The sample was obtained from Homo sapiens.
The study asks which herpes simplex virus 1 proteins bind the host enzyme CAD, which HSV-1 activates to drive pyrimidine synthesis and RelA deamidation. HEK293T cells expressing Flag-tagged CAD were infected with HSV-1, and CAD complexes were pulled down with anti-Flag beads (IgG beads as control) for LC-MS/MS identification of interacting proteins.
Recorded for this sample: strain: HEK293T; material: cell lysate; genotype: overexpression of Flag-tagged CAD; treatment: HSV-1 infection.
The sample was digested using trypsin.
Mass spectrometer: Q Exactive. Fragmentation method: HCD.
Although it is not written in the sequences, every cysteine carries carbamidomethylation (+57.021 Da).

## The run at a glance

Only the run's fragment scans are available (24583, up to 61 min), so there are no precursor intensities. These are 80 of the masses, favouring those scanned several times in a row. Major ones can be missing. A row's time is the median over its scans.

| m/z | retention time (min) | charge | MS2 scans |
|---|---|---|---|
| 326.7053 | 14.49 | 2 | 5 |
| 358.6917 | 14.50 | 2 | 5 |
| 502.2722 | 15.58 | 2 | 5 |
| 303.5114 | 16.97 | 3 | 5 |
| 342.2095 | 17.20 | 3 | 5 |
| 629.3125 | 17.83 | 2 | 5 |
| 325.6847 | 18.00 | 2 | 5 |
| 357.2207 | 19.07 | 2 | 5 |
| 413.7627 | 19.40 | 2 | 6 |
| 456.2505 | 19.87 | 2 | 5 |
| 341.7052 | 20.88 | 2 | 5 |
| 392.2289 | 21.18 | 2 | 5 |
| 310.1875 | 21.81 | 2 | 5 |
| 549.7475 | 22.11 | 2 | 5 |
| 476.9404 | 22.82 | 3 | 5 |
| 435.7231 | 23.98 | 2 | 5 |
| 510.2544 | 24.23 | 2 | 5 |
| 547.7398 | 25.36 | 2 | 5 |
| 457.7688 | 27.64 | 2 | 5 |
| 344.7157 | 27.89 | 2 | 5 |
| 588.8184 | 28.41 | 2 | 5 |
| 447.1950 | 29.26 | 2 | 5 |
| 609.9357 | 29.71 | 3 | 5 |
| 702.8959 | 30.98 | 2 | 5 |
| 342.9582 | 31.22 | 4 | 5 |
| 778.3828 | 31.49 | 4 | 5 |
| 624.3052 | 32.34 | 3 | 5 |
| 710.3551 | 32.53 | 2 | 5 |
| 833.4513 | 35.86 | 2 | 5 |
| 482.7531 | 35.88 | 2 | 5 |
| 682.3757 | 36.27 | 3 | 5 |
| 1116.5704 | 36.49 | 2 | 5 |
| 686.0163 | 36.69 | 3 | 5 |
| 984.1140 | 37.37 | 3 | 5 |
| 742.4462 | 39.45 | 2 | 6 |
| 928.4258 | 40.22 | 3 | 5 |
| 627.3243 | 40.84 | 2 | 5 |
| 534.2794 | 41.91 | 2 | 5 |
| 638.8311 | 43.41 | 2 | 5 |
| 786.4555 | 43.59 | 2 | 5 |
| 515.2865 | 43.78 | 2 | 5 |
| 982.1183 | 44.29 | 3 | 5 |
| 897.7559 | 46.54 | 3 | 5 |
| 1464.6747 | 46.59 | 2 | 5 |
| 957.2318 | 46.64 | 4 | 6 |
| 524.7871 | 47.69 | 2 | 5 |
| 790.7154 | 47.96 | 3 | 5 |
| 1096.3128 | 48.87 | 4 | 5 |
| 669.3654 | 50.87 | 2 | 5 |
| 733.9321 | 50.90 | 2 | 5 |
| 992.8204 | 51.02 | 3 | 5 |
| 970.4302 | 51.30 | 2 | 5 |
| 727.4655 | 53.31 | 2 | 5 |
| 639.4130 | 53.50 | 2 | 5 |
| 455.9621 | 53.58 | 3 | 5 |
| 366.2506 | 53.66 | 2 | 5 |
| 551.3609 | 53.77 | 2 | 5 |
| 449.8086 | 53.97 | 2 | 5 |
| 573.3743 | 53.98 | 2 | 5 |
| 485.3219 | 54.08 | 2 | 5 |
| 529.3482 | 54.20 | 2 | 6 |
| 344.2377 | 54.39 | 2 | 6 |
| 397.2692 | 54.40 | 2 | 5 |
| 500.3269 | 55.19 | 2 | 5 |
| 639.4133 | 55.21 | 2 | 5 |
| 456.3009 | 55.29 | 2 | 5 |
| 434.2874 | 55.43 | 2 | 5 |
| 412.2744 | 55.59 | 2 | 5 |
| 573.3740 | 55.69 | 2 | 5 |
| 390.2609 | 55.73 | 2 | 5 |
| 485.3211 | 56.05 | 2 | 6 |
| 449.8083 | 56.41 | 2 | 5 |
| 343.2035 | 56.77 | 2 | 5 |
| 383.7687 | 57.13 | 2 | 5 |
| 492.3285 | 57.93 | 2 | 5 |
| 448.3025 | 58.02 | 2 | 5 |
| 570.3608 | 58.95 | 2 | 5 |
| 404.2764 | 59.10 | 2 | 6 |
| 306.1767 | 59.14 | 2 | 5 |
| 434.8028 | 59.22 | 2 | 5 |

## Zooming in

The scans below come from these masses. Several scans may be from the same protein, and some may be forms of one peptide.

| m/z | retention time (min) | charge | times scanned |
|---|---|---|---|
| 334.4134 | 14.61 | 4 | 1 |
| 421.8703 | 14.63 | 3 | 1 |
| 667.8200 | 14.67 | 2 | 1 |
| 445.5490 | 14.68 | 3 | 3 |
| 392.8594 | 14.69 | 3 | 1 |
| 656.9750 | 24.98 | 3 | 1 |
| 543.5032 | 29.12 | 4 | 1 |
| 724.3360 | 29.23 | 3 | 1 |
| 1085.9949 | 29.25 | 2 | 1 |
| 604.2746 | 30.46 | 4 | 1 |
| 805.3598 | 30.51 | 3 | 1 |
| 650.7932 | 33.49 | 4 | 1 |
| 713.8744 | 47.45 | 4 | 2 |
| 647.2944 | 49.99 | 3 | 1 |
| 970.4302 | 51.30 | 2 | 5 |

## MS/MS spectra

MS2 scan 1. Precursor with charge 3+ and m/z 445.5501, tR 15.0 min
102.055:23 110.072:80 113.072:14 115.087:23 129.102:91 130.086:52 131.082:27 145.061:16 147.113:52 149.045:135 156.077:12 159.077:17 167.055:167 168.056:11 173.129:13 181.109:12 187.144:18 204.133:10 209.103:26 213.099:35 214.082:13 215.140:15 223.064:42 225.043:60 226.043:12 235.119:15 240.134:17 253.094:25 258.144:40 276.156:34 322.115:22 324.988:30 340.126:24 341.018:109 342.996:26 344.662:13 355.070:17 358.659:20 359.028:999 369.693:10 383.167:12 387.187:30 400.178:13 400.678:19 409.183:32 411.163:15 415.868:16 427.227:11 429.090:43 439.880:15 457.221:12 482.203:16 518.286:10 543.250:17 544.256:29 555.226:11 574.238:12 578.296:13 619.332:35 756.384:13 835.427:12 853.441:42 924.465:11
Identified fragments: 147.113 (y1 +K), 276.156 (y2 +E), 518.286 (y4 +LE), 619.332 (y5 +T), 756.384 (y6 +H), 853.441 (y7 +P), 427.227 (y7^2), 924.465 (y8 +A), 159.077 (b2 +AS), 411.163 (b4 +DH), 482.203 (b5 +A), 358.659 (b7^2 +PH), 409.183 (b8^2 +T), 129.102 (y1-H2O), 130.086 (y1-NH3), 258.144 (y2-H2O), 387.187 (y3-H2O), 369.693 (y6-H2O^2), 835.427 (y7-H2O), 400.178 (b8-H2O^2), 131.082 (a2), 383.167 (a4), 439.880 (precursor-NH3^3), 322.115 (internal SDH-H2O), 340.126 (internal SDH), 578.296 (internal PHTLE), 102.055 (immonium E), 110.072 (immonium H)
Call: ASDHAPHTLEEK (confidence 99%)
Protein: Multifunctional protein CAD (CAD, P27708)

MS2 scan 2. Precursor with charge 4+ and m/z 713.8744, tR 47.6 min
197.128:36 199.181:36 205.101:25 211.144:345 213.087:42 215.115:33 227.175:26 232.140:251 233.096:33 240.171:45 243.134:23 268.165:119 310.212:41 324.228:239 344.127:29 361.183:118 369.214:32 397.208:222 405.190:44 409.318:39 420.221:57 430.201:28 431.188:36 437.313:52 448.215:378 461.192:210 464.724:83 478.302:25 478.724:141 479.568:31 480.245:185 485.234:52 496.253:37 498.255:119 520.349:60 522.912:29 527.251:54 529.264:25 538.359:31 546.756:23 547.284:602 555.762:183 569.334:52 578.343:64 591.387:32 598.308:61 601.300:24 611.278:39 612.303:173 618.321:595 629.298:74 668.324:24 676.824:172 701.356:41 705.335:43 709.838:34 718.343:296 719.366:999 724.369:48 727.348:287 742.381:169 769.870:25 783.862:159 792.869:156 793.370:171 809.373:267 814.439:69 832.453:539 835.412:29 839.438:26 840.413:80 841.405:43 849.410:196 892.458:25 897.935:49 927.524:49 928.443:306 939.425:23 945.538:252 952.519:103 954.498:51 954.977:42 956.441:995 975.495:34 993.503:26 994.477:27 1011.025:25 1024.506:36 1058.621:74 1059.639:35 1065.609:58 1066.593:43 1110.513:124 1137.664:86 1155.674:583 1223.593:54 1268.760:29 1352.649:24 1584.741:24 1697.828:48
Identified fragments: 232.140 (y2 +GR), 361.183 (y3 +E), 448.215 (y4 +S), 547.284 (y5 +V), 618.321 (y6 +A), 719.366 (y7 +T), 832.453 (y8 +L), 945.538 (y9 +L), 1058.621 (y10 +L), 1155.674 (y11 +P), 578.343 (y11^2), 1268.760 (y12 +L), 461.192 (b4), 809.373 (b8), 405.190 (b8^2), 956.441 (b9 +F), 478.724 (b9^2), 527.251 (b10^2 +P), 1110.513 (b11 +G), 555.762 (b11^2), 1223.593 (b12 +L), 612.303 (b12^2), 1352.649 (b13 +E), 676.824 (b13^2), 727.348 (b14^2 +T), 1584.741 (b15 +M), 792.869 (b15^2), 1697.828 (b16 +L), 849.410 (b16^2), 897.935 (b17^2 +P), 1011.025 (b19^2 +LL), 215.115 (y2-NH3), 430.201 (y4-H2O), 431.188 (y4-NH3), 601.300 (y6-NH3), 701.356 (y7-H2O), 814.439 (y8-H2O), 927.524 (y9-H2O), 1137.664 (y11-H2O), 569.334 (y11-H2O^2), 546.756 (b11-H2O^2), 718.343 (b14-H2O^2), 783.862 (b15-H2O^2), 840.413 (b16-H2O^2), 928.443 (a9), 199.181 (internal LL-CO), 205.101 (internal TM-CO), 211.144 (internal LP), 227.175 (internal LL), 233.096 (internal TM), 243.134 (internal LE), 268.165 (internal PGL), 324.228 (internal LPL), 397.208 (internal PGLE), 437.313 (internal LPLL), 496.253 (internal PPPGF), 498.255 (internal PGLET), 538.359 (internal PLLLT), 629.298 (internal PGLETM), 793.370 (b15^2+i)
Call: CGSRPPPGFPGLETMLPLLLTAVSEGR (confidence 99%)
Protein: Multifunctional protein CAD (CAD, P27708)

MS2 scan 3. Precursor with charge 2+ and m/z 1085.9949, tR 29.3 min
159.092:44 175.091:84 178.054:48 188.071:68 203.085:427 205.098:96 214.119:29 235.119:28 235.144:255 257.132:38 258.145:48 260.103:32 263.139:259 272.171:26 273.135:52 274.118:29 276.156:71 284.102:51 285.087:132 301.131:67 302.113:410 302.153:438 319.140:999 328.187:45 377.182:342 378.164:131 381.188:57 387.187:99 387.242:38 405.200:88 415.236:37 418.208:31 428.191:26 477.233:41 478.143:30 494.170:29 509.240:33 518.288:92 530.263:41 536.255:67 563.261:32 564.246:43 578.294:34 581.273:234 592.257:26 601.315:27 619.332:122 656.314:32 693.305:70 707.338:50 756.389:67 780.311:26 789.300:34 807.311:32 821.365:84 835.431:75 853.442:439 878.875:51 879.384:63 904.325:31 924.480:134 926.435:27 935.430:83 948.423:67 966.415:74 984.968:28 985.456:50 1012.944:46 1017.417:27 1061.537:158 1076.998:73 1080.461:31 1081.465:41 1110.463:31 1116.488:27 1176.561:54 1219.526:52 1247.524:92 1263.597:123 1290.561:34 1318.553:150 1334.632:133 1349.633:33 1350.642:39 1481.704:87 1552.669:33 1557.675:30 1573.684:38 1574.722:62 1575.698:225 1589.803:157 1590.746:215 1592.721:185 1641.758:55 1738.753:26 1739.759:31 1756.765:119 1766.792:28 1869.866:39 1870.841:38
Compared with scan 1, this peptide measures about 836.35 Da heavier. Recurring here: that scan's y2, y4, y5, y6, y7 and y8. Moved by the same mass: that scan's b4 to 1247.524 (b11 here), b5 to 1318.553 (b12 here).
Identified fragments: 276.156 (y2 +EK), 405.200 (y3 +E), 518.288 (y4 +L), 619.332 (y5 +T), 756.389 (y6 +H), 853.442 (y7 +P), 924.480 (y8 +A), 1061.537 (y9 +H), 1176.561 (y10 +D), 1263.597 (y11 +S), 1334.632 (y12 +A), 1481.704 (y13 +F), 1641.758 (y14 +C), 821.365 (y14^2), 1756.765 (y15 +D), 878.875 (y15^2), 1869.866 (y16 +I), 935.430 (y16^2), 984.968 (y17^2 +V), 203.085 (b2 +MA), 302.153 (b3 +V), 415.236 (b4 +I), 530.263 (b5 +D), 1110.463 (b10), 1247.524 (b11 +H), 1318.553 (b12 +A), 1552.669 (b14 +PH), 1766.792 (b16 +TL), 948.423 (b17^2 +E), 1012.944 (b18^2 +E), 258.145 (y2-H2O), 387.187 (y3-H2O), 601.315 (y5-H2O), 835.431 (y7-H2O), 1738.753 (y15-H2O), 1739.759 (y15-NH3), 926.435 (y16-H2O^2), 175.091 (a2), 387.242 (a4), 1219.526 (a11), 1290.561 (a12), 1076.998 (precursor-H2O^2), 235.119 (internal PH), 328.187 (internal VID), 494.170 (internal DCFA), 578.294 (internal PHTLE), 707.338 (internal PHTLEE), 879.384 (y15^2+i)
Call: MAVIDCFASDHAPHTLEEK (confidence 99%)
Protein: Multifunctional protein CAD (CAD, P27708)

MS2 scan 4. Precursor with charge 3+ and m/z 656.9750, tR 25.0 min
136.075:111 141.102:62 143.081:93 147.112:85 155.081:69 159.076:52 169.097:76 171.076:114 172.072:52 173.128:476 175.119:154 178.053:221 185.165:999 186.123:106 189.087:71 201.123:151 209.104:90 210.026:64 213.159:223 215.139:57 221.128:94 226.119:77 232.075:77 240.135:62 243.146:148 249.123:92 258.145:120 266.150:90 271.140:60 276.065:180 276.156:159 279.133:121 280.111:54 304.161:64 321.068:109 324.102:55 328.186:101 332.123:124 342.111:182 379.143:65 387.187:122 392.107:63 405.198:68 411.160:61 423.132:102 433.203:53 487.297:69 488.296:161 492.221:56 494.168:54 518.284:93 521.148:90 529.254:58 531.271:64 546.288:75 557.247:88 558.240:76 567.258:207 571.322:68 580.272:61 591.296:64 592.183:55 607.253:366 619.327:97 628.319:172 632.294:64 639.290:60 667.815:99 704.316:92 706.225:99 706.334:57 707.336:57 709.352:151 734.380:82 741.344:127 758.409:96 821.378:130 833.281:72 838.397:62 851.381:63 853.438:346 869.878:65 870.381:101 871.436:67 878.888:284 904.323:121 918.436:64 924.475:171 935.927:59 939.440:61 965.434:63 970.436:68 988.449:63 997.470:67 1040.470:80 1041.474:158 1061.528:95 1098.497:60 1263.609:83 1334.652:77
Compared with scan 3, this peptide measures about 202.07 Da lighter. The peaks in common include scan 3's y5, y7, y8, y9, y11, y12, y14^2 and y15^2. Moved by the same mass: that scan's b4 to 213.159 (b2 here), b5 to 328.186 (b3 here).
Identified fragments: 147.112 (y1 +K), 276.156 (y2 +E), 405.198 (y3 +E), 518.284 (y4 +L), 619.327 (y5 +T), 853.438 (y7 +PH), 924.475 (y8 +A), 1061.528 (y9 +H), 531.271 (y9^2), 1263.609 (y11 +SD), 632.294 (y11^2), 1334.652 (y12 +A), 667.815 (y12^2), 741.344 (y13^2 +F), 821.378 (y14^2 +C), 878.888 (y15^2 +D), 213.159 (b2 +VI), 328.186 (b3 +D), 706.334 (b6 +CFA), 258.145 (y2-H2O), 387.187 (y3-H2O), 580.272 (y10-NH3^2), 869.878 (y15-H2O^2), 870.381 (y15-NH3^2), 838.397 (b15-H2O^2), 185.165 (a2), 379.143 (internal CFA), 411.160 (internal ASDH), 423.132 (internal DCF), 494.168 (internal DCFA), 707.336 (internal PHTLEE)
Call: VIDCFASDHAPHTLEEK (confidence 99%)
Protein: Multifunctional protein CAD (CAD, P27708)

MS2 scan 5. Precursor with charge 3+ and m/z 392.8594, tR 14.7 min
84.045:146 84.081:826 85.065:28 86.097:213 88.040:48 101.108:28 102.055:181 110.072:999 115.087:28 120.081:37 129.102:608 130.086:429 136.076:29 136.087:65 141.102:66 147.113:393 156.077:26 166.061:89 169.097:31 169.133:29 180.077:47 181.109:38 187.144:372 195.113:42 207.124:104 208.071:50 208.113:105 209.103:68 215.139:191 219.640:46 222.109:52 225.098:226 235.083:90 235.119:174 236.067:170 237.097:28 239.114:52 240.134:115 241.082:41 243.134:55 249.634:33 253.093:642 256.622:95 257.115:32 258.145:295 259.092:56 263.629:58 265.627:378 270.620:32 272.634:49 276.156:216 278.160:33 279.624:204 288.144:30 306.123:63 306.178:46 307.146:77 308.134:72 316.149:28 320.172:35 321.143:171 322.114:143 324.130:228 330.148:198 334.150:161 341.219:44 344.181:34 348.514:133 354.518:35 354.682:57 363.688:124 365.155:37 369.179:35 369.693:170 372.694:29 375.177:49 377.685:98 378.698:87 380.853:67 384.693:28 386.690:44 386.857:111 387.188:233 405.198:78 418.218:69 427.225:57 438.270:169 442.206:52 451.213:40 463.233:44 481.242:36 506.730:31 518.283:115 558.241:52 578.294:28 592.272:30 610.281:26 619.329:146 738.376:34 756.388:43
Against scan 1, this peptide measures about 158.07 Da lighter. Shared peaks include that scan's y1, y2, y4, y5, y6 and y7^2. Moved by the same mass, divided by the ion's charge: scan 1's b4 to 253.093 (b2 here), b5 to 324.130 (b3 here), b7^2 to 279.624 (b5^2 here), b8^2 to 330.148 (b6^2 here).
Identified fragments: 147.113 (y1 +K), 276.156 (y2 +E), 405.198 (y3 +E), 518.283 (y4 +L), 619.329 (y5 +T), 756.388 (y6 +H), 378.698 (y6^2), 427.225 (y7^2 +P), 354.518 (y9^3 +HA), 253.093 (b2 +DH), 324.130 (b3 +A), 558.241 (b5 +PH), 279.624 (b5^2), 330.148 (b6^2 +T), 386.690 (b7^2 +L), 451.213 (b8^2 +E), 129.102 (y1-H2O), 130.086 (y1-NH3), 258.145 (y2-H2O), 738.376 (y6-H2O), 369.693 (y6-H2O^2), 418.218 (y7-H2O^2), 235.083 (b2-H2O), 306.123 (b3-H2O), 270.620 (b5-H2O^2), 321.143 (b6-H2O^2), 377.685 (b7-H2O^2), 442.206 (b8-H2O^2), 506.730 (b9-H2O^2), 88.040 (a1), 225.098 (a2), 386.857 (precursor-H2O^3), 387.188 (precursor-NH3^3), 141.102 (internal AP-CO), 169.097 (internal AP), 181.109 (internal HA-CO), 187.144 (internal TL-CO), 207.124 (internal PH-CO), 209.103 (internal HA), 215.139 (internal TL), 235.119 (internal PH), 239.114 (internal HT), 241.082 (internal EE-H2O), 243.134 (internal LE), 259.092 (internal EE), 344.181 (internal TLE), 481.242 (internal HTLE), 578.294 (internal PHTLE), 84.045 (immonium E-H2O), 84.081 (immonium K-NH3), 86.097 (immonium L/I), 101.108 (immonium K), 102.055 (immonium E), 110.072 (immonium H)
Call: DHAPHTLEEK (confidence 99%)
Protein: Multifunctional protein CAD (CAD, P27708)

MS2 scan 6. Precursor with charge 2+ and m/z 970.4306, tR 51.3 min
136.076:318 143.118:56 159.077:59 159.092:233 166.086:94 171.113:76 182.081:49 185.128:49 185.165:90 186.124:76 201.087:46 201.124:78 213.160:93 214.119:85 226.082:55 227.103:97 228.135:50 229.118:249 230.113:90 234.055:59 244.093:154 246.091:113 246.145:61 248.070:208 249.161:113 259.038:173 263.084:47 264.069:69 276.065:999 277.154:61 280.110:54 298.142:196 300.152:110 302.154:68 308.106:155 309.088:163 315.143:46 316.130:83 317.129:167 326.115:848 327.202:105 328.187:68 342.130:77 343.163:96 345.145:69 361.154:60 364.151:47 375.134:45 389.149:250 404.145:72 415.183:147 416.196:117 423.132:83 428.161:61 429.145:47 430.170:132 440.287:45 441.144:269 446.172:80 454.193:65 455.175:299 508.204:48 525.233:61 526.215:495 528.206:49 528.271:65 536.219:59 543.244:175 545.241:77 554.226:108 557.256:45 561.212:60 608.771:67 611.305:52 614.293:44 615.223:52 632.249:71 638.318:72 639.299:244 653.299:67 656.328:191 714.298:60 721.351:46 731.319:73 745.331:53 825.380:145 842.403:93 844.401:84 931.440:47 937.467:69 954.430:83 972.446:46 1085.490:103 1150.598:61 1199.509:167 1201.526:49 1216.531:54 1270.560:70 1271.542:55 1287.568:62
Identified fragments: 166.086 (y1 +F), 326.115 (y2 +C), 441.144 (y3 +D), 554.226 (y4 +I), 653.299 (y5 +V), 244.093 (b2 +QD), 343.163 (b3 +V), 543.244 (b5 +EA), 656.328 (b6 +L), 842.403 (b7 +W), 1085.490 (b9 +EN), 1216.531 (b10 +M), 1287.568 (b11 +A), 308.106 (y2-H2O), 423.132 (y3-H2O), 536.219 (y4-H2O), 226.082 (b2-H2O), 454.193 (b4-H2O), 455.175 (b4-NH3), 525.233 (b5-H2O), 526.215 (b5-NH3), 638.318 (b6-H2O), 639.299 (b6-NH3), 825.380 (b7-NH3), 954.430 (b8-NH3), 1199.509 (b10-NH3), 1270.560 (b11-NH3), 302.154 (internal MAV), 317.129 (internal NMA), 328.187 (internal VID), 375.134 (internal ENM), 389.149 (internal IDC), 415.183 (internal DVEA), 416.196 (internal NMAV), 430.170 (internal WEN), 446.172 (internal ENMA), 561.212 (internal WENM), 159.092 (immonium W)
Call: QDVEALWENMAVIDCF (confidence 99%)
Protein: Multifunctional protein CAD (CAD, P27708)

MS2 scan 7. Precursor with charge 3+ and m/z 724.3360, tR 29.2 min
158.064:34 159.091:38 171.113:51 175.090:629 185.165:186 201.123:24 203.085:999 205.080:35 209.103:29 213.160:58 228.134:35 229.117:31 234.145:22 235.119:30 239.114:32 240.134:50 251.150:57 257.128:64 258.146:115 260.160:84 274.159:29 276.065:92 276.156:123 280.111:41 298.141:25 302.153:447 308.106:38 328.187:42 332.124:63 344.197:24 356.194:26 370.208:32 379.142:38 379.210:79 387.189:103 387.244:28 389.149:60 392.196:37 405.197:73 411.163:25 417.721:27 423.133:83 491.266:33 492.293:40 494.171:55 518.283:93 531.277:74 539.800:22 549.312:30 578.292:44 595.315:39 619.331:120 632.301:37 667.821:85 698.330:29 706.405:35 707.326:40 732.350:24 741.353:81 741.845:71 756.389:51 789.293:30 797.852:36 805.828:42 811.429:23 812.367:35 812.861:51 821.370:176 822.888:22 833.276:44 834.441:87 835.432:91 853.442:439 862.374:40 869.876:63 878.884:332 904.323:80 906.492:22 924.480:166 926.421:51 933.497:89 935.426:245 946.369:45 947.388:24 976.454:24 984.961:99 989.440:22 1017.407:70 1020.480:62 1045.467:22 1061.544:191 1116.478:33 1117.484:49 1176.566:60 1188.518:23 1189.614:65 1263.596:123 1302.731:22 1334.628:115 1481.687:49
Same neutral mass as scan 3, in a different charge state and at about the same time. Shared peaks include that scan's y9, y10, y11, y12, y14^2, y15^2, y16^2 and y17^2.
Identified fragments: 276.156 (y2 +EK), 405.197 (y3 +E), 518.283 (y4 +L), 619.331 (y5 +T), 756.389 (y6 +H), 853.442 (y7 +P), 924.480 (y8 +A), 1061.544 (y9 +H), 531.277 (y9^2), 1176.566 (y10 +D), 1263.596 (y11 +S), 632.301 (y11^2), 1334.628 (y12 +A), 667.821 (y12^2), 741.353 (y13^2 +F), 821.370 (y14^2 +C), 878.884 (y15^2 +D), 935.426 (y16^2 +I), 984.961 (y17^2 +V), 1020.480 (y18^2 +A), 203.085 (b2 +MA), 302.153 (b3 +V), 258.146 (y2-H2O), 387.189 (y3-H2O), 835.432 (y7-H2O), 732.350 (y13-H2O^2), 812.367 (y14-H2O^2), 812.861 (y14-NH3^2), 869.876 (y15-H2O^2), 926.421 (y16-H2O^2), 976.454 (y17-NH3^2), 175.090 (a2), 274.159 (a3), 171.113 (internal AV), 185.165 (internal VI-CO), 201.123 (internal ID-CO), 209.103 (internal HA), 213.160 (internal VI), 229.117 (internal ID), 235.119 (internal PH), 239.114 (internal HT), 276.065 (internal DC), 280.111 (internal CF-CO), 308.106 (internal CF), 328.187 (internal VID), 379.142 (internal CFA), 389.149 (internal IDC), 411.163 (internal ASDH), 423.133 (internal DCF), 494.171 (internal DCFA), 578.292 (internal PHTLE)
Call: MAVIDCFASDHAPHTLEEK (confidence 99%)
Protein: Multifunctional protein CAD (CAD, P27708)

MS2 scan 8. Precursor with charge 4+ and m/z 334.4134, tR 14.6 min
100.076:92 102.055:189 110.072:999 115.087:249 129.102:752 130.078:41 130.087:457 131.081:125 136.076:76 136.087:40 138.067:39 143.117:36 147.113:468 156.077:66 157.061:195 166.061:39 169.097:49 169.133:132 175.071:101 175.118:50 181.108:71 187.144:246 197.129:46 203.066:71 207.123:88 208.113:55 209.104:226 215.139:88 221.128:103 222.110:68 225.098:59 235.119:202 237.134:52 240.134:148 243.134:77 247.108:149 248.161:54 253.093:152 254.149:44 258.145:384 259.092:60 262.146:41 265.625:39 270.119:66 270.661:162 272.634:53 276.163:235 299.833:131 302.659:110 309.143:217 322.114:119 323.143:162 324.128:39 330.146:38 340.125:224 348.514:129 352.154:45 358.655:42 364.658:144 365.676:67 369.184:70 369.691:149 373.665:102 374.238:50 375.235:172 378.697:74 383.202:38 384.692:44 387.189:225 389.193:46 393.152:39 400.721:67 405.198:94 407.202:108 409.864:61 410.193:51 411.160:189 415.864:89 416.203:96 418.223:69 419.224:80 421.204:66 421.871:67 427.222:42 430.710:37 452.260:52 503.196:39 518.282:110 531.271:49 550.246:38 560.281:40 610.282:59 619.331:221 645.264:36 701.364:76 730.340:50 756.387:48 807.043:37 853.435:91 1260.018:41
The same neutral mass as scan 1, in a different charge state and at about the same time. The peaks in common include scan 1's b4, b7^2, y1, y4, y5, y6, y7 and y7^2.
Identified fragments: 147.113 (y1 +K), 405.198 (y3 +EE), 518.282 (y4 +L), 619.331 (y5 +T), 756.387 (y6 +H), 378.697 (y6^2), 853.435 (y7 +P), 427.222 (y7^2), 531.271 (y9^2 +HA), 421.871 (y11^3 +SD), 411.160 (b4), 358.655 (b7^2 +APH), 129.102 (y1-H2O), 130.087 (y1-NH3), 258.145 (y2-H2O), 387.189 (y3-H2O), 369.691 (y6-H2O^2), 418.223 (y7-H2O^2), 393.152 (b4-H2O), 131.081 (a2), 322.114 (internal SDH-H2O), 324.128 (internal DHA), 340.125 (internal SDH), 407.202 (internal APHT), 102.055 (immonium E), 110.072 (immonium H)
Call: ASDHAPHTLEEK (confidence 99%)
Protein: Multifunctional protein CAD (CAD, P27708)

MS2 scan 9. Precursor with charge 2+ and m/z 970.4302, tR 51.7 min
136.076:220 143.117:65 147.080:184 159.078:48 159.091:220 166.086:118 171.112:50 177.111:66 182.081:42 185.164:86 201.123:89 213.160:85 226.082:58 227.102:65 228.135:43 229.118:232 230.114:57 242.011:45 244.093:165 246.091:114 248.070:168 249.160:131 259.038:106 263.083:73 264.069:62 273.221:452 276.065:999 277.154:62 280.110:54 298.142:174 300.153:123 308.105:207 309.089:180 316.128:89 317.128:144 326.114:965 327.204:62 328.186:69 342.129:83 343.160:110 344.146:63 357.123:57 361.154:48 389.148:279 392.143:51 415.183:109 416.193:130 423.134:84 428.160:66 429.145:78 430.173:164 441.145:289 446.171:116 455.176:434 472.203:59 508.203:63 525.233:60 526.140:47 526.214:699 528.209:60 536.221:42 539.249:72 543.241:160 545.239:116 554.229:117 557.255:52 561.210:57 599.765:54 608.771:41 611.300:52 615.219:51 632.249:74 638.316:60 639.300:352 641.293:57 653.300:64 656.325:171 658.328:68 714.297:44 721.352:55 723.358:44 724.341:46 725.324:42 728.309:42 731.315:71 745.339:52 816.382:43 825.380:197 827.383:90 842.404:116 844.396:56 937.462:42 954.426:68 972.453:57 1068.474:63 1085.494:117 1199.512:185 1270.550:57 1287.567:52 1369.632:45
Same precursor as scan 6 and at about the same time. The peaks in common include that scan's b7, b9, b11, y1, y2, y3, y4 and y5.
Identified fragments: 166.086 (y1 +F), 326.114 (y2 +C), 441.145 (y3 +D), 554.229 (y4 +I), 653.300 (y5 +V), 244.093 (b2 +QD), 343.160 (b3 +V), 472.203 (b4 +E), 543.241 (b5 +A), 656.325 (b6 +L), 842.404 (b7 +W), 1085.494 (b9 +EN), 1287.567 (b11 +MA), 308.105 (y2-H2O), 423.134 (y3-H2O), 536.221 (y4-H2O), 226.082 (b2-H2O), 455.176 (b4-NH3), 525.233 (b5-H2O), 526.214 (b5-NH3), 638.316 (b6-H2O), 639.300 (b6-NH3), 825.380 (b7-NH3), 954.426 (b8-NH3), 1068.474 (b9-NH3), 1199.512 (b10-NH3), 1270.550 (b11-NH3), 143.117 (internal AV-CO), 171.112 (internal AV), 185.164 (internal VI-CO), 201.123 (internal VE-CO), 213.160 (internal VI), 229.118 (internal VE), 246.091 (internal NM), 248.070 (internal DC-CO), 276.065 (internal DC), 300.153 (internal VEA), 316.128 (internal WE), 317.128 (internal NMA), 328.186 (internal VID), 344.146 (internal DVE), 389.148 (internal IDC), 415.183 (internal DVEA), 416.193 (internal NMAV), 430.173 (internal WEN), 446.171 (internal ENMA), 561.210 (internal WENM), 159.091 (immonium W)
Call: QDVEALWENMAVIDCF (confidence 99%)
Protein: Multifunctional protein CAD (CAD, P27708)

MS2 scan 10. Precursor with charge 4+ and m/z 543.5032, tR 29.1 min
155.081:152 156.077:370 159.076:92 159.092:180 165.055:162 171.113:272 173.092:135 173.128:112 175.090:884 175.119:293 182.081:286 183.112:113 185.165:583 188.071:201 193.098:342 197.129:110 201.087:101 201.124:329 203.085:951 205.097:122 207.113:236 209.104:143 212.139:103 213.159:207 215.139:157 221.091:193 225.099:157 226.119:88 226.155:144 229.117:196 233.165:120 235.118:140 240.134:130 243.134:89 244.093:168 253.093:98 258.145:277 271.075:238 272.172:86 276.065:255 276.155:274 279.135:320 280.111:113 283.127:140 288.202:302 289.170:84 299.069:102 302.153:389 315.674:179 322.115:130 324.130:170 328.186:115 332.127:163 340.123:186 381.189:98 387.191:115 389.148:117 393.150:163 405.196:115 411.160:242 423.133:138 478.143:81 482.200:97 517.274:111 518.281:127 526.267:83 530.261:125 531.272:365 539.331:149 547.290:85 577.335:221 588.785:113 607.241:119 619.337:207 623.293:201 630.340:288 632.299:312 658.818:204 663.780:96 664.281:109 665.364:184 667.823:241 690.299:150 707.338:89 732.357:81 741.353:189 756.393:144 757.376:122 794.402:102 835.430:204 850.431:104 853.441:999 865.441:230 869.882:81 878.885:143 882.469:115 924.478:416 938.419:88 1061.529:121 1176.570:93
Same neutral mass as scan 7, at another charge and at about the same time. Recurring here: scan 7's y8, y9, y9^2, y10, y11^2, y12^2, y13^2 and y15^2.
Identified fragments: 276.155 (y2 +EK), 405.196 (y3 +E), 518.281 (y4 +L), 619.337 (y5 +T), 756.393 (y6 +H), 853.441 (y7 +P), 924.478 (y8 +A), 1061.529 (y9 +H), 531.272 (y9^2), 1176.570 (y10 +D), 588.785 (y10^2), 632.299 (y11^2 +S), 667.823 (y12^2 +A), 741.353 (y13^2 +F), 878.885 (y15^2 +DC), 203.085 (b2 +MA), 302.153 (b3 +V), 530.261 (b5 +ID), 690.299 (b6 +C), 258.145 (y2-H2O), 387.191 (y3-H2O), 835.430 (y7-H2O), 623.293 (y11-H2O^2), 658.818 (y12-H2O^2), 732.357 (y13-H2O^2), 869.882 (y15-H2O^2), 175.090 (a2), 322.115 (internal SDH-H2O), 324.130 (internal DHA), 328.186 (internal VID), 340.123 (internal SDH), 389.148 (internal IDC), 411.160 (internal ASDH), 423.133 (internal DCF), 707.338 (internal PHTLEE)
Call: MAVIDCFASDHAPHTLEEK (confidence 99%)
Protein: Multifunctional protein CAD (CAD, P27708)

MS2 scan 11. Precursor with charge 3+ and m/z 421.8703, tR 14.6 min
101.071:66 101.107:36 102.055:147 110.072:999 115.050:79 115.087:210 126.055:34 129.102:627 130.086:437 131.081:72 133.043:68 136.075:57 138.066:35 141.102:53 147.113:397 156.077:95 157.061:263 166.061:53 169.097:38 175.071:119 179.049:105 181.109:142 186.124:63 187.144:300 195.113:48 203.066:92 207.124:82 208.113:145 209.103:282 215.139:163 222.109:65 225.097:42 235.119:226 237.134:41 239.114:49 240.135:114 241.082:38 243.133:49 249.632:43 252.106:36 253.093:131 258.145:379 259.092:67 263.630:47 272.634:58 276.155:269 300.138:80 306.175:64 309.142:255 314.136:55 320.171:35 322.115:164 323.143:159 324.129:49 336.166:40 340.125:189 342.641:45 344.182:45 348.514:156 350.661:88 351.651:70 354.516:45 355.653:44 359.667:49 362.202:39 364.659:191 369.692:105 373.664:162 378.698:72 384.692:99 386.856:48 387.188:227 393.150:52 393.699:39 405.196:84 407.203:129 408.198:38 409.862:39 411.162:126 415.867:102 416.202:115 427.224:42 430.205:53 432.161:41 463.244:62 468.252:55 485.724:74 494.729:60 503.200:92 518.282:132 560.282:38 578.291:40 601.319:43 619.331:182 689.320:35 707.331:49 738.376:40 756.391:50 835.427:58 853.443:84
Relative to scan 8, the neutral mass is about 71.04 Da lighter. The peaks in common include scan 8's y1, y3, y4, y5, y6, y6^2, y7 and y7^2. Moved by the same mass, divided by the ion's charge: scan 8's b4 to 340.125 (b3 here), b7^2 to 323.143 (b6^2 here).
Identified fragments: 147.113 (y1 +K), 276.155 (y2 +E), 405.196 (y3 +E), 518.282 (y4 +L), 619.331 (y5 +T), 756.391 (y6 +H), 378.698 (y6^2), 853.443 (y7 +P), 427.224 (y7^2), 354.516 (y9^3 +HA), 203.066 (b2 +SD), 340.125 (b3 +H), 411.162 (b4 +A), 323.143 (b6^2 +PH), 373.664 (b7^2 +T), 430.205 (b8^2 +L), 494.729 (b9^2 +E), 129.102 (y1-H2O), 130.086 (y1-NH3), 258.145 (y2-H2O), 387.188 (y3-H2O), 601.319 (y5-H2O), 738.376 (y6-H2O), 369.692 (y6-H2O^2), 835.427 (y7-H2O), 322.115 (b3-H2O), 393.150 (b4-H2O), 314.136 (b6-H2O^2), 364.659 (b7-H2O^2), 485.724 (b9-H2O^2), 175.071 (a2), 415.867 (precursor-H2O^3), 141.102 (internal AP-CO), 169.097 (internal AP), 181.109 (internal HA-CO), 187.144 (internal TL-CO), 207.124 (internal PH-CO), 209.103 (internal HA), 215.139 (internal TL), 225.097 (internal DH-CO), 235.119 (internal PH), 239.114 (internal HT), 241.082 (internal EE-H2O), 243.133 (internal LE), 253.093 (internal DH), 259.092 (internal EE), 324.129 (internal DHA), 336.166 (internal PHT), 344.182 (internal TLE), 407.203 (internal APHT), 578.291 (internal PHTLE), 707.331 (internal PHTLEE), 101.107 (immonium K), 102.055 (immonium E), 110.072 (immonium H), 416.202 (precursor-H2O^3+i)
Call: SDHAPHTLEEK (confidence 99%)
Protein: Multifunctional protein CAD (CAD, P27708)

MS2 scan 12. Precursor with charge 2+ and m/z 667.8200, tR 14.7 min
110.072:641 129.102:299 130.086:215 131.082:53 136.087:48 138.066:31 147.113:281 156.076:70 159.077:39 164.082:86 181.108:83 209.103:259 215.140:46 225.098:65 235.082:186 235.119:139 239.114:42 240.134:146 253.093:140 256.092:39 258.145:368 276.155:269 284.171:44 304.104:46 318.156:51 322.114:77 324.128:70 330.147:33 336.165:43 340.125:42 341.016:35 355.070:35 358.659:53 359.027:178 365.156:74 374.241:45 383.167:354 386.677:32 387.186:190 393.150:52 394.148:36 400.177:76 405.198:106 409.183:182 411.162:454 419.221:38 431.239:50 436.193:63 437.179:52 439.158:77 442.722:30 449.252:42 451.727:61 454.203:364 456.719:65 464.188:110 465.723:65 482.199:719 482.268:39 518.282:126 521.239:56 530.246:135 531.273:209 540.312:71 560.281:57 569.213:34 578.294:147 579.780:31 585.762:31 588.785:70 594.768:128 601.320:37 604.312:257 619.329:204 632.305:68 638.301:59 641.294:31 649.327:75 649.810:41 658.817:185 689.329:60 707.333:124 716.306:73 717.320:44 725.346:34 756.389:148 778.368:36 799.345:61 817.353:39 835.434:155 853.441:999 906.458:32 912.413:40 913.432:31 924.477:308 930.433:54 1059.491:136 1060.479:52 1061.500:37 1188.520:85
The same neutral mass as scan 8, at another charge and at about the same time. Recurring here: that scan's b7^2, y1, y3, y4, y5, y6, y7 and y9^2.
Identified fragments: 147.113 (y1 +K), 276.155 (y2 +E), 405.198 (y3 +E), 518.282 (y4 +L), 619.329 (y5 +T), 756.389 (y6 +H), 853.441 (y7 +P), 924.477 (y8 +A), 531.273 (y9^2 +H), 588.785 (y10^2 +D), 632.305 (y11^2 +S), 159.077 (b2 +AS), 411.162 (b4 +DH), 482.199 (b5 +A), 716.306 (b7 +PH), 358.659 (b7^2), 817.353 (b8 +T), 409.183 (b8^2), 465.723 (b9^2 +L), 1059.491 (b10 +E), 530.246 (b10^2), 1188.520 (b11 +E), 594.768 (b11^2), 129.102 (y1-H2O), 130.086 (y1-NH3), 258.145 (y2-H2O), 387.186 (y3-H2O), 601.320 (y5-H2O), 835.434 (y7-H2O), 579.780 (y10-H2O^2), 256.092 (b3-H2O), 393.150 (b4-H2O), 464.188 (b5-H2O), 799.345 (b8-H2O), 400.177 (b8-H2O^2), 456.719 (b9-H2O^2), 521.239 (b10-H2O^2), 585.762 (b11-H2O^2), 131.082 (a2), 383.167 (a4), 454.203 (a5), 658.817 (precursor-H2O^2), 181.108 (internal HA-CO), 209.103 (internal HA), 215.140 (internal TL), 225.098 (internal DH-CO), 235.119 (internal PH), 239.114 (internal HT), 253.093 (internal DH), 318.156 (internal PHT-H2O), 322.114 (internal SDH-H2O), 324.128 (internal DHA), 336.165 (internal PHT), 340.125 (internal SDH), 449.252 (internal PHTL), 578.294 (internal PHTLE), 707.333 (internal PHTLEE), 110.072 (immonium H)
Call: ASDHAPHTLEEK (confidence 99%)
Protein: Multifunctional protein CAD (CAD, P27708)

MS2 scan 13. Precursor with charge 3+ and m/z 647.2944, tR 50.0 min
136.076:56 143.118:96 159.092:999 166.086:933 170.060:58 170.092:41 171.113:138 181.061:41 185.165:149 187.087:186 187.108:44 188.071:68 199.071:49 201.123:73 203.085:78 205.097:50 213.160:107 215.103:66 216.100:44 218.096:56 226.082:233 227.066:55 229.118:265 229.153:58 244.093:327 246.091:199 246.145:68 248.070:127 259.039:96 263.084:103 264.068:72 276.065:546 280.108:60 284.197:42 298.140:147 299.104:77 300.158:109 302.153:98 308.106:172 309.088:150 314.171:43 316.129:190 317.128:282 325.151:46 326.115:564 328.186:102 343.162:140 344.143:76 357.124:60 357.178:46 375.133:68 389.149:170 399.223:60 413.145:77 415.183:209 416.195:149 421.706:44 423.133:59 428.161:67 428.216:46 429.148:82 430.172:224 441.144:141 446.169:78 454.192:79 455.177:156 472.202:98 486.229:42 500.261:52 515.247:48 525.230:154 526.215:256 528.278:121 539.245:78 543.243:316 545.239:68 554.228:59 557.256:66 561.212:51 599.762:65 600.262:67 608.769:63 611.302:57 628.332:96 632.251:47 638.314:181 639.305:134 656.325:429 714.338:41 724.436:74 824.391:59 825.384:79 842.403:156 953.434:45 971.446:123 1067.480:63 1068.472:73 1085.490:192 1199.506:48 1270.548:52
The same neutral mass as scan 6, at another charge. Recurring here: scan 6's b5, b6, b7, b9, y1, y2, y3 and y4.
Identified fragments: 166.086 (y1 +F), 326.115 (y2 +C), 441.144 (y3 +D), 554.228 (y4 +I), 244.093 (b2 +QD), 343.162 (b3 +V), 472.202 (b4 +E), 543.243 (b5 +A), 656.325 (b6 +L), 842.403 (b7 +W), 971.446 (b8 +E), 1085.490 (b9 +N), 308.106 (y2-H2O), 423.133 (y3-H2O), 226.082 (b2-H2O), 227.066 (b2-NH3), 325.151 (b3-H2O), 454.192 (b4-H2O), 455.177 (b4-NH3), 525.230 (b5-H2O), 526.215 (b5-NH3), 638.314 (b6-H2O), 639.305 (b6-NH3), 824.391 (b7-H2O), 825.384 (b7-NH3), 953.434 (b8-H2O), 1067.480 (b9-H2O), 1068.472 (b9-NH3), 1199.506 (b10-NH3), 1270.548 (b11-NH3), 216.100 (a2), 515.247 (a5), 628.332 (a6), 143.118 (internal AV-CO), 171.113 (internal AV), 185.165 (internal VI-CO), 187.108 (internal DV-CO), 201.123 (internal VE-CO), 203.085 (internal MA), 213.160 (internal VI), 215.103 (internal DV), 218.096 (internal NM-CO), 229.118 (internal VE), 246.091 (internal NM), 248.070 (internal DC-CO), 276.065 (internal DC), 284.197 (internal AVI), 302.153 (internal MAV), 314.171 (internal EAL), 316.129 (internal WE), 317.128 (internal NMA), 328.186 (internal VID), 344.143 (internal DVE), 357.124 (internal ENM-H2O), 375.133 (internal ENM), 389.149 (internal IDC), 399.223 (internal AVID), 415.183 (internal DVEA), 416.195 (internal NMAV), 430.172 (internal WEN), 446.169 (internal ENMA), 561.212 (internal WENM), 159.092 (immonium W)
Call: QDVEALWENMAVIDCF (confidence 90%)
Protein: Multifunctional protein CAD (CAD, P27708)

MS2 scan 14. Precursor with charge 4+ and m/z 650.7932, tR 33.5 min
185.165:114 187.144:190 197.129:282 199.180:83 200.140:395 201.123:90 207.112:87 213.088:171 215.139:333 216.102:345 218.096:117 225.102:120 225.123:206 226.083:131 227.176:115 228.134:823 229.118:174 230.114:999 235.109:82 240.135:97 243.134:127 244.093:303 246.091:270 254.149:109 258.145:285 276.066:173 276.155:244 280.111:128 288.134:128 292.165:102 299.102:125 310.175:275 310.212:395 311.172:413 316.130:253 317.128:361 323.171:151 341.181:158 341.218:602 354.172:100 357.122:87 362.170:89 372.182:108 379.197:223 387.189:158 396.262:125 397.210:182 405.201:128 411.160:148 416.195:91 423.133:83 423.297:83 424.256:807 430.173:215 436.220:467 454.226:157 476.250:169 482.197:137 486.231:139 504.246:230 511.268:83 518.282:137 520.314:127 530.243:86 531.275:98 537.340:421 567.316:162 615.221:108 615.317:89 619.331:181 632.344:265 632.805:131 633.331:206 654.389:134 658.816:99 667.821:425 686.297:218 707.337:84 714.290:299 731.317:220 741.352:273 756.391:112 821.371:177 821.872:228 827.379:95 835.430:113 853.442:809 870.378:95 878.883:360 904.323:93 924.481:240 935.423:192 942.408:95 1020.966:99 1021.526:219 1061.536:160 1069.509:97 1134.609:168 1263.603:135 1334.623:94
Against scan 7, this peptide measures about 429.16 Da heavier. Recurring here: that scan's y9^2, y11, y12, y12^2, y13^2, y14^2, y15^2 and y16^2. Moved by the same mass: scan 7's b3 to 731.317 (b6 here).
Identified fragments: 276.155 (y2 +EK), 405.201 (y3 +E), 518.282 (y4 +L), 619.331 (y5 +T), 756.391 (y6 +H), 853.442 (y7 +P), 924.481 (y8 +A), 1061.536 (y9 +H), 531.275 (y9^2), 1263.603 (y11 +SD), 1334.623 (y12 +A), 667.821 (y12^2), 741.352 (y13^2 +F), 821.371 (y14^2 +C), 878.883 (y15^2 +D), 935.423 (y16^2 +I), 316.130 (b2 +WE), 430.173 (b3 +N), 731.317 (b6 +MAV), 258.145 (y2-H2O), 387.189 (y3-H2O), 835.430 (y7-H2O), 454.226 (y8-NH3^2), 658.816 (y12-H2O^2), 870.378 (y15-NH3^2), 615.221 (b5-NH3), 714.290 (b6-NH3), 827.379 (b7-NH3), 942.408 (b8-NH3), 288.134 (a2), 317.128 (internal NMA), 411.160 (internal ASDH), 416.195 (internal NMAV), 423.133 (internal DCF), 707.337 (internal PHTLEE), 821.872 (y14^2+i)
Call: WENMAVIDCFASDHAPHTLEEK (confidence 99%)
Protein: Multifunctional protein CAD (CAD, P27708)

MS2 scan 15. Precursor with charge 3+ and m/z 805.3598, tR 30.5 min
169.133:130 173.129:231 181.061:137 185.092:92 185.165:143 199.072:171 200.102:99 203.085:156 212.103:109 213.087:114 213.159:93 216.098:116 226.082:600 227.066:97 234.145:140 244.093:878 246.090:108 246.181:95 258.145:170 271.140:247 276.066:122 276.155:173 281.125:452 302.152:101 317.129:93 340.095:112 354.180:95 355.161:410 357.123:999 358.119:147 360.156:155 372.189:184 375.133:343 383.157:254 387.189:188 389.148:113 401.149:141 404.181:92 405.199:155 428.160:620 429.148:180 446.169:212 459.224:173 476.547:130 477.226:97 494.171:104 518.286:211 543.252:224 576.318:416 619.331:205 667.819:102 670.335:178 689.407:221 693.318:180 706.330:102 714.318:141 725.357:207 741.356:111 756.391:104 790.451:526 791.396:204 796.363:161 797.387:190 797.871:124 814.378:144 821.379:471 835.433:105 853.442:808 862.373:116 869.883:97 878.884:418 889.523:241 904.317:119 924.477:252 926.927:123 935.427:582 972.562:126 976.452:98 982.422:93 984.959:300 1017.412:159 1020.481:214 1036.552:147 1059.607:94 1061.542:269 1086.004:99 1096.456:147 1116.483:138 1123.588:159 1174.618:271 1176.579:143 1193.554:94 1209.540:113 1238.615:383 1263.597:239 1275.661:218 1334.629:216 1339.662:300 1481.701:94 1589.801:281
Compared with scan 14, the neutral mass is about 186.09 Da lighter. The peaks in common include that scan's y9, y11, y12, y12^2, y13^2, y14^2, y15^2 and y16^2. Moved by the same mass: that scan's b3 to 244.093 (b2 here).
Identified fragments: 276.155 (y2 +EK), 405.199 (y3 +E), 518.286 (y4 +L), 619.331 (y5 +T), 756.391 (y6 +H), 853.442 (y7 +P), 924.477 (y8 +A), 1061.542 (y9 +H), 1263.597 (y11 +SD), 1334.629 (y12 +A), 667.819 (y12^2), 1481.701 (y13 +F), 741.356 (y13^2), 821.379 (y14^2 +C), 878.884 (y15^2 +D), 935.427 (y16^2 +I), 984.959 (y17^2 +V), 1020.481 (y18^2 +A), 1086.004 (y19^2 +M), 244.093 (b2 +EN), 375.133 (b3 +M), 446.169 (b4 +A), 258.145 (y2-H2O), 387.189 (y3-H2O), 835.433 (y7-H2O), 869.883 (y15-H2O^2), 976.452 (y17-NH3^2), 226.082 (b2-H2O), 227.066 (b2-NH3), 357.123 (b3-H2O), 428.160 (b4-H2O), 429.148 (b4-NH3), 216.098 (a2), 185.165 (internal VI-CO), 203.085 (internal MA), 213.159 (internal VI), 246.090 (internal NM), 276.066 (internal DC), 302.152 (internal MAV), 317.129 (internal NMA), 389.148 (internal IDC), 494.171 (internal DCFA)
Call: ENMAVIDCFASDHAPHTLEEK (confidence 99%)
Protein: Multifunctional protein CAD (CAD, P27708)

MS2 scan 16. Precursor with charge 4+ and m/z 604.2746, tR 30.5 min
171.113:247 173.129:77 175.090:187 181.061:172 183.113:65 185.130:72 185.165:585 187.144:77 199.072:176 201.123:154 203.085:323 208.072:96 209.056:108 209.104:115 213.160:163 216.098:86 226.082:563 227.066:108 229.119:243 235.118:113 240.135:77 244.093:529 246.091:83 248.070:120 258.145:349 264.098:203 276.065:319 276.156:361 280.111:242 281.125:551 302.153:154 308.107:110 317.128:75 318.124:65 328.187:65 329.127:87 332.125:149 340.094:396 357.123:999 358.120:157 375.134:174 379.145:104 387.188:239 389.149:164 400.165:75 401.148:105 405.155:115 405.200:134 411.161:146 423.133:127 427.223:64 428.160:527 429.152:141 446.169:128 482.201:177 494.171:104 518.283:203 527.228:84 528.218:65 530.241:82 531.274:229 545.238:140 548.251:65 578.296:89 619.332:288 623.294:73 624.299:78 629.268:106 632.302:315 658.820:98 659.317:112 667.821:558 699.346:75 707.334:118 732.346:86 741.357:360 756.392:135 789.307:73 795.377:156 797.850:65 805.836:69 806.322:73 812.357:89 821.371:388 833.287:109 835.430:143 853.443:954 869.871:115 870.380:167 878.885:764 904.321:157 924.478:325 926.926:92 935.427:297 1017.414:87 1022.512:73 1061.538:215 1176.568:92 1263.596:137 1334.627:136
The same neutral mass as scan 15, at another charge and at about the same time. Shared peaks include that scan's y9, y11, y12, y12^2, y13^2, y14^2, y15^2 and y16^2.
Identified fragments: 276.156 (y2 +EK), 405.200 (y3 +E), 518.283 (y4 +L), 619.332 (y5 +T), 756.392 (y6 +H), 853.443 (y7 +P), 427.223 (y7^2), 924.478 (y8 +A), 1061.538 (y9 +H), 531.274 (y9^2), 1176.568 (y10 +D), 1263.596 (y11 +S), 632.302 (y11^2), 1334.627 (y12 +A), 667.821 (y12^2), 741.357 (y13^2 +F), 821.371 (y14^2 +C), 878.885 (y15^2 +D), 935.427 (y16^2 +I), 244.093 (b2 +EN), 375.134 (b3 +M), 446.169 (b4 +A), 545.238 (b5 +V), 258.145 (y2-H2O), 387.188 (y3-H2O), 835.430 (y7-H2O), 623.294 (y11-H2O^2), 658.820 (y12-H2O^2), 732.346 (y13-H2O^2), 869.871 (y15-H2O^2), 870.380 (y15-NH3^2), 226.082 (b2-H2O), 227.066 (b2-NH3), 357.123 (b3-H2O), 428.160 (b4-H2O), 527.228 (b5-H2O), 528.218 (b5-NH3), 216.098 (a2), 171.113 (internal AV), 175.090 (internal MA-CO), 185.165 (internal VI-CO), 201.123 (internal ID-CO), 203.085 (internal MA), 209.104 (internal HA), 213.160 (internal VI), 229.119 (internal ID), 235.118 (internal PH), 246.091 (internal NM), 248.070 (internal DC-CO), 276.065 (internal DC), 280.111 (internal CF-CO), 302.153 (internal MAV), 308.107 (internal CF), 317.128 (internal NMA), 328.187 (internal VID), 379.145 (internal CFA), 389.149 (internal IDC), 411.161 (internal ASDH), 423.133 (internal DCF), 494.171 (internal DCFA), 578.296 (internal PHTLE), 707.334 (internal PHTLEE), 659.317 (y12-H2O^2+i)
Call: ENMAVIDCFASDHAPHTLEEK (confidence 99%)
Protein: Multifunctional protein CAD (CAD, P27708)

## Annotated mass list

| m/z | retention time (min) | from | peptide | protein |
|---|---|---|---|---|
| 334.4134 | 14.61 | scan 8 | ASDHAPHTLEEK | CAD |
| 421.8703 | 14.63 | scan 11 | SDHAPHTLEEK | CAD |
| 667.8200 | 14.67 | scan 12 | ASDHAPHTLEEK | CAD |
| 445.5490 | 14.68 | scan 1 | ASDHAPHTLEEK | CAD |
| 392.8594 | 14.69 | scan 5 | DHAPHTLEEK | CAD |
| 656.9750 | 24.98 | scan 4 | VIDCFASDHAPHTLEEK | CAD |
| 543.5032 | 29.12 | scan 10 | MAVIDCFASDHAPHTLEEK | CAD |
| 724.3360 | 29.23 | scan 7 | MAVIDCFASDHAPHTLEEK | CAD |
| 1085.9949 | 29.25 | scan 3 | MAVIDCFASDHAPHTLEEK | CAD |
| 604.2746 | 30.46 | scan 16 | ENMAVIDCFASDHAPHTLEEK | CAD |
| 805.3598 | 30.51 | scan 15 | ENMAVIDCFASDHAPHTLEEK | CAD |
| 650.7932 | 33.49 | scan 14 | WENMAVIDCFASDHAPHTLEEK | CAD |
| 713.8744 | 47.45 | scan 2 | CGSRPPPGFPGLETMLPLLLTAVSEGR | CAD |
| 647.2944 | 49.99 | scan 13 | QDVEALWENMAVIDCF | CAD |
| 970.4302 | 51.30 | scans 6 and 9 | QDVEALWENMAVIDCF | CAD |

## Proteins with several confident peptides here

- Scans 1, 2, 3, 4, 5, 6, 7, 8, 9, 10, 11, 12, 13, 14, 15 and 16: 9 peptides of Multifunctional protein CAD (CAD, P27708). These scans cover residues 1668-1722 of its 2225 residues.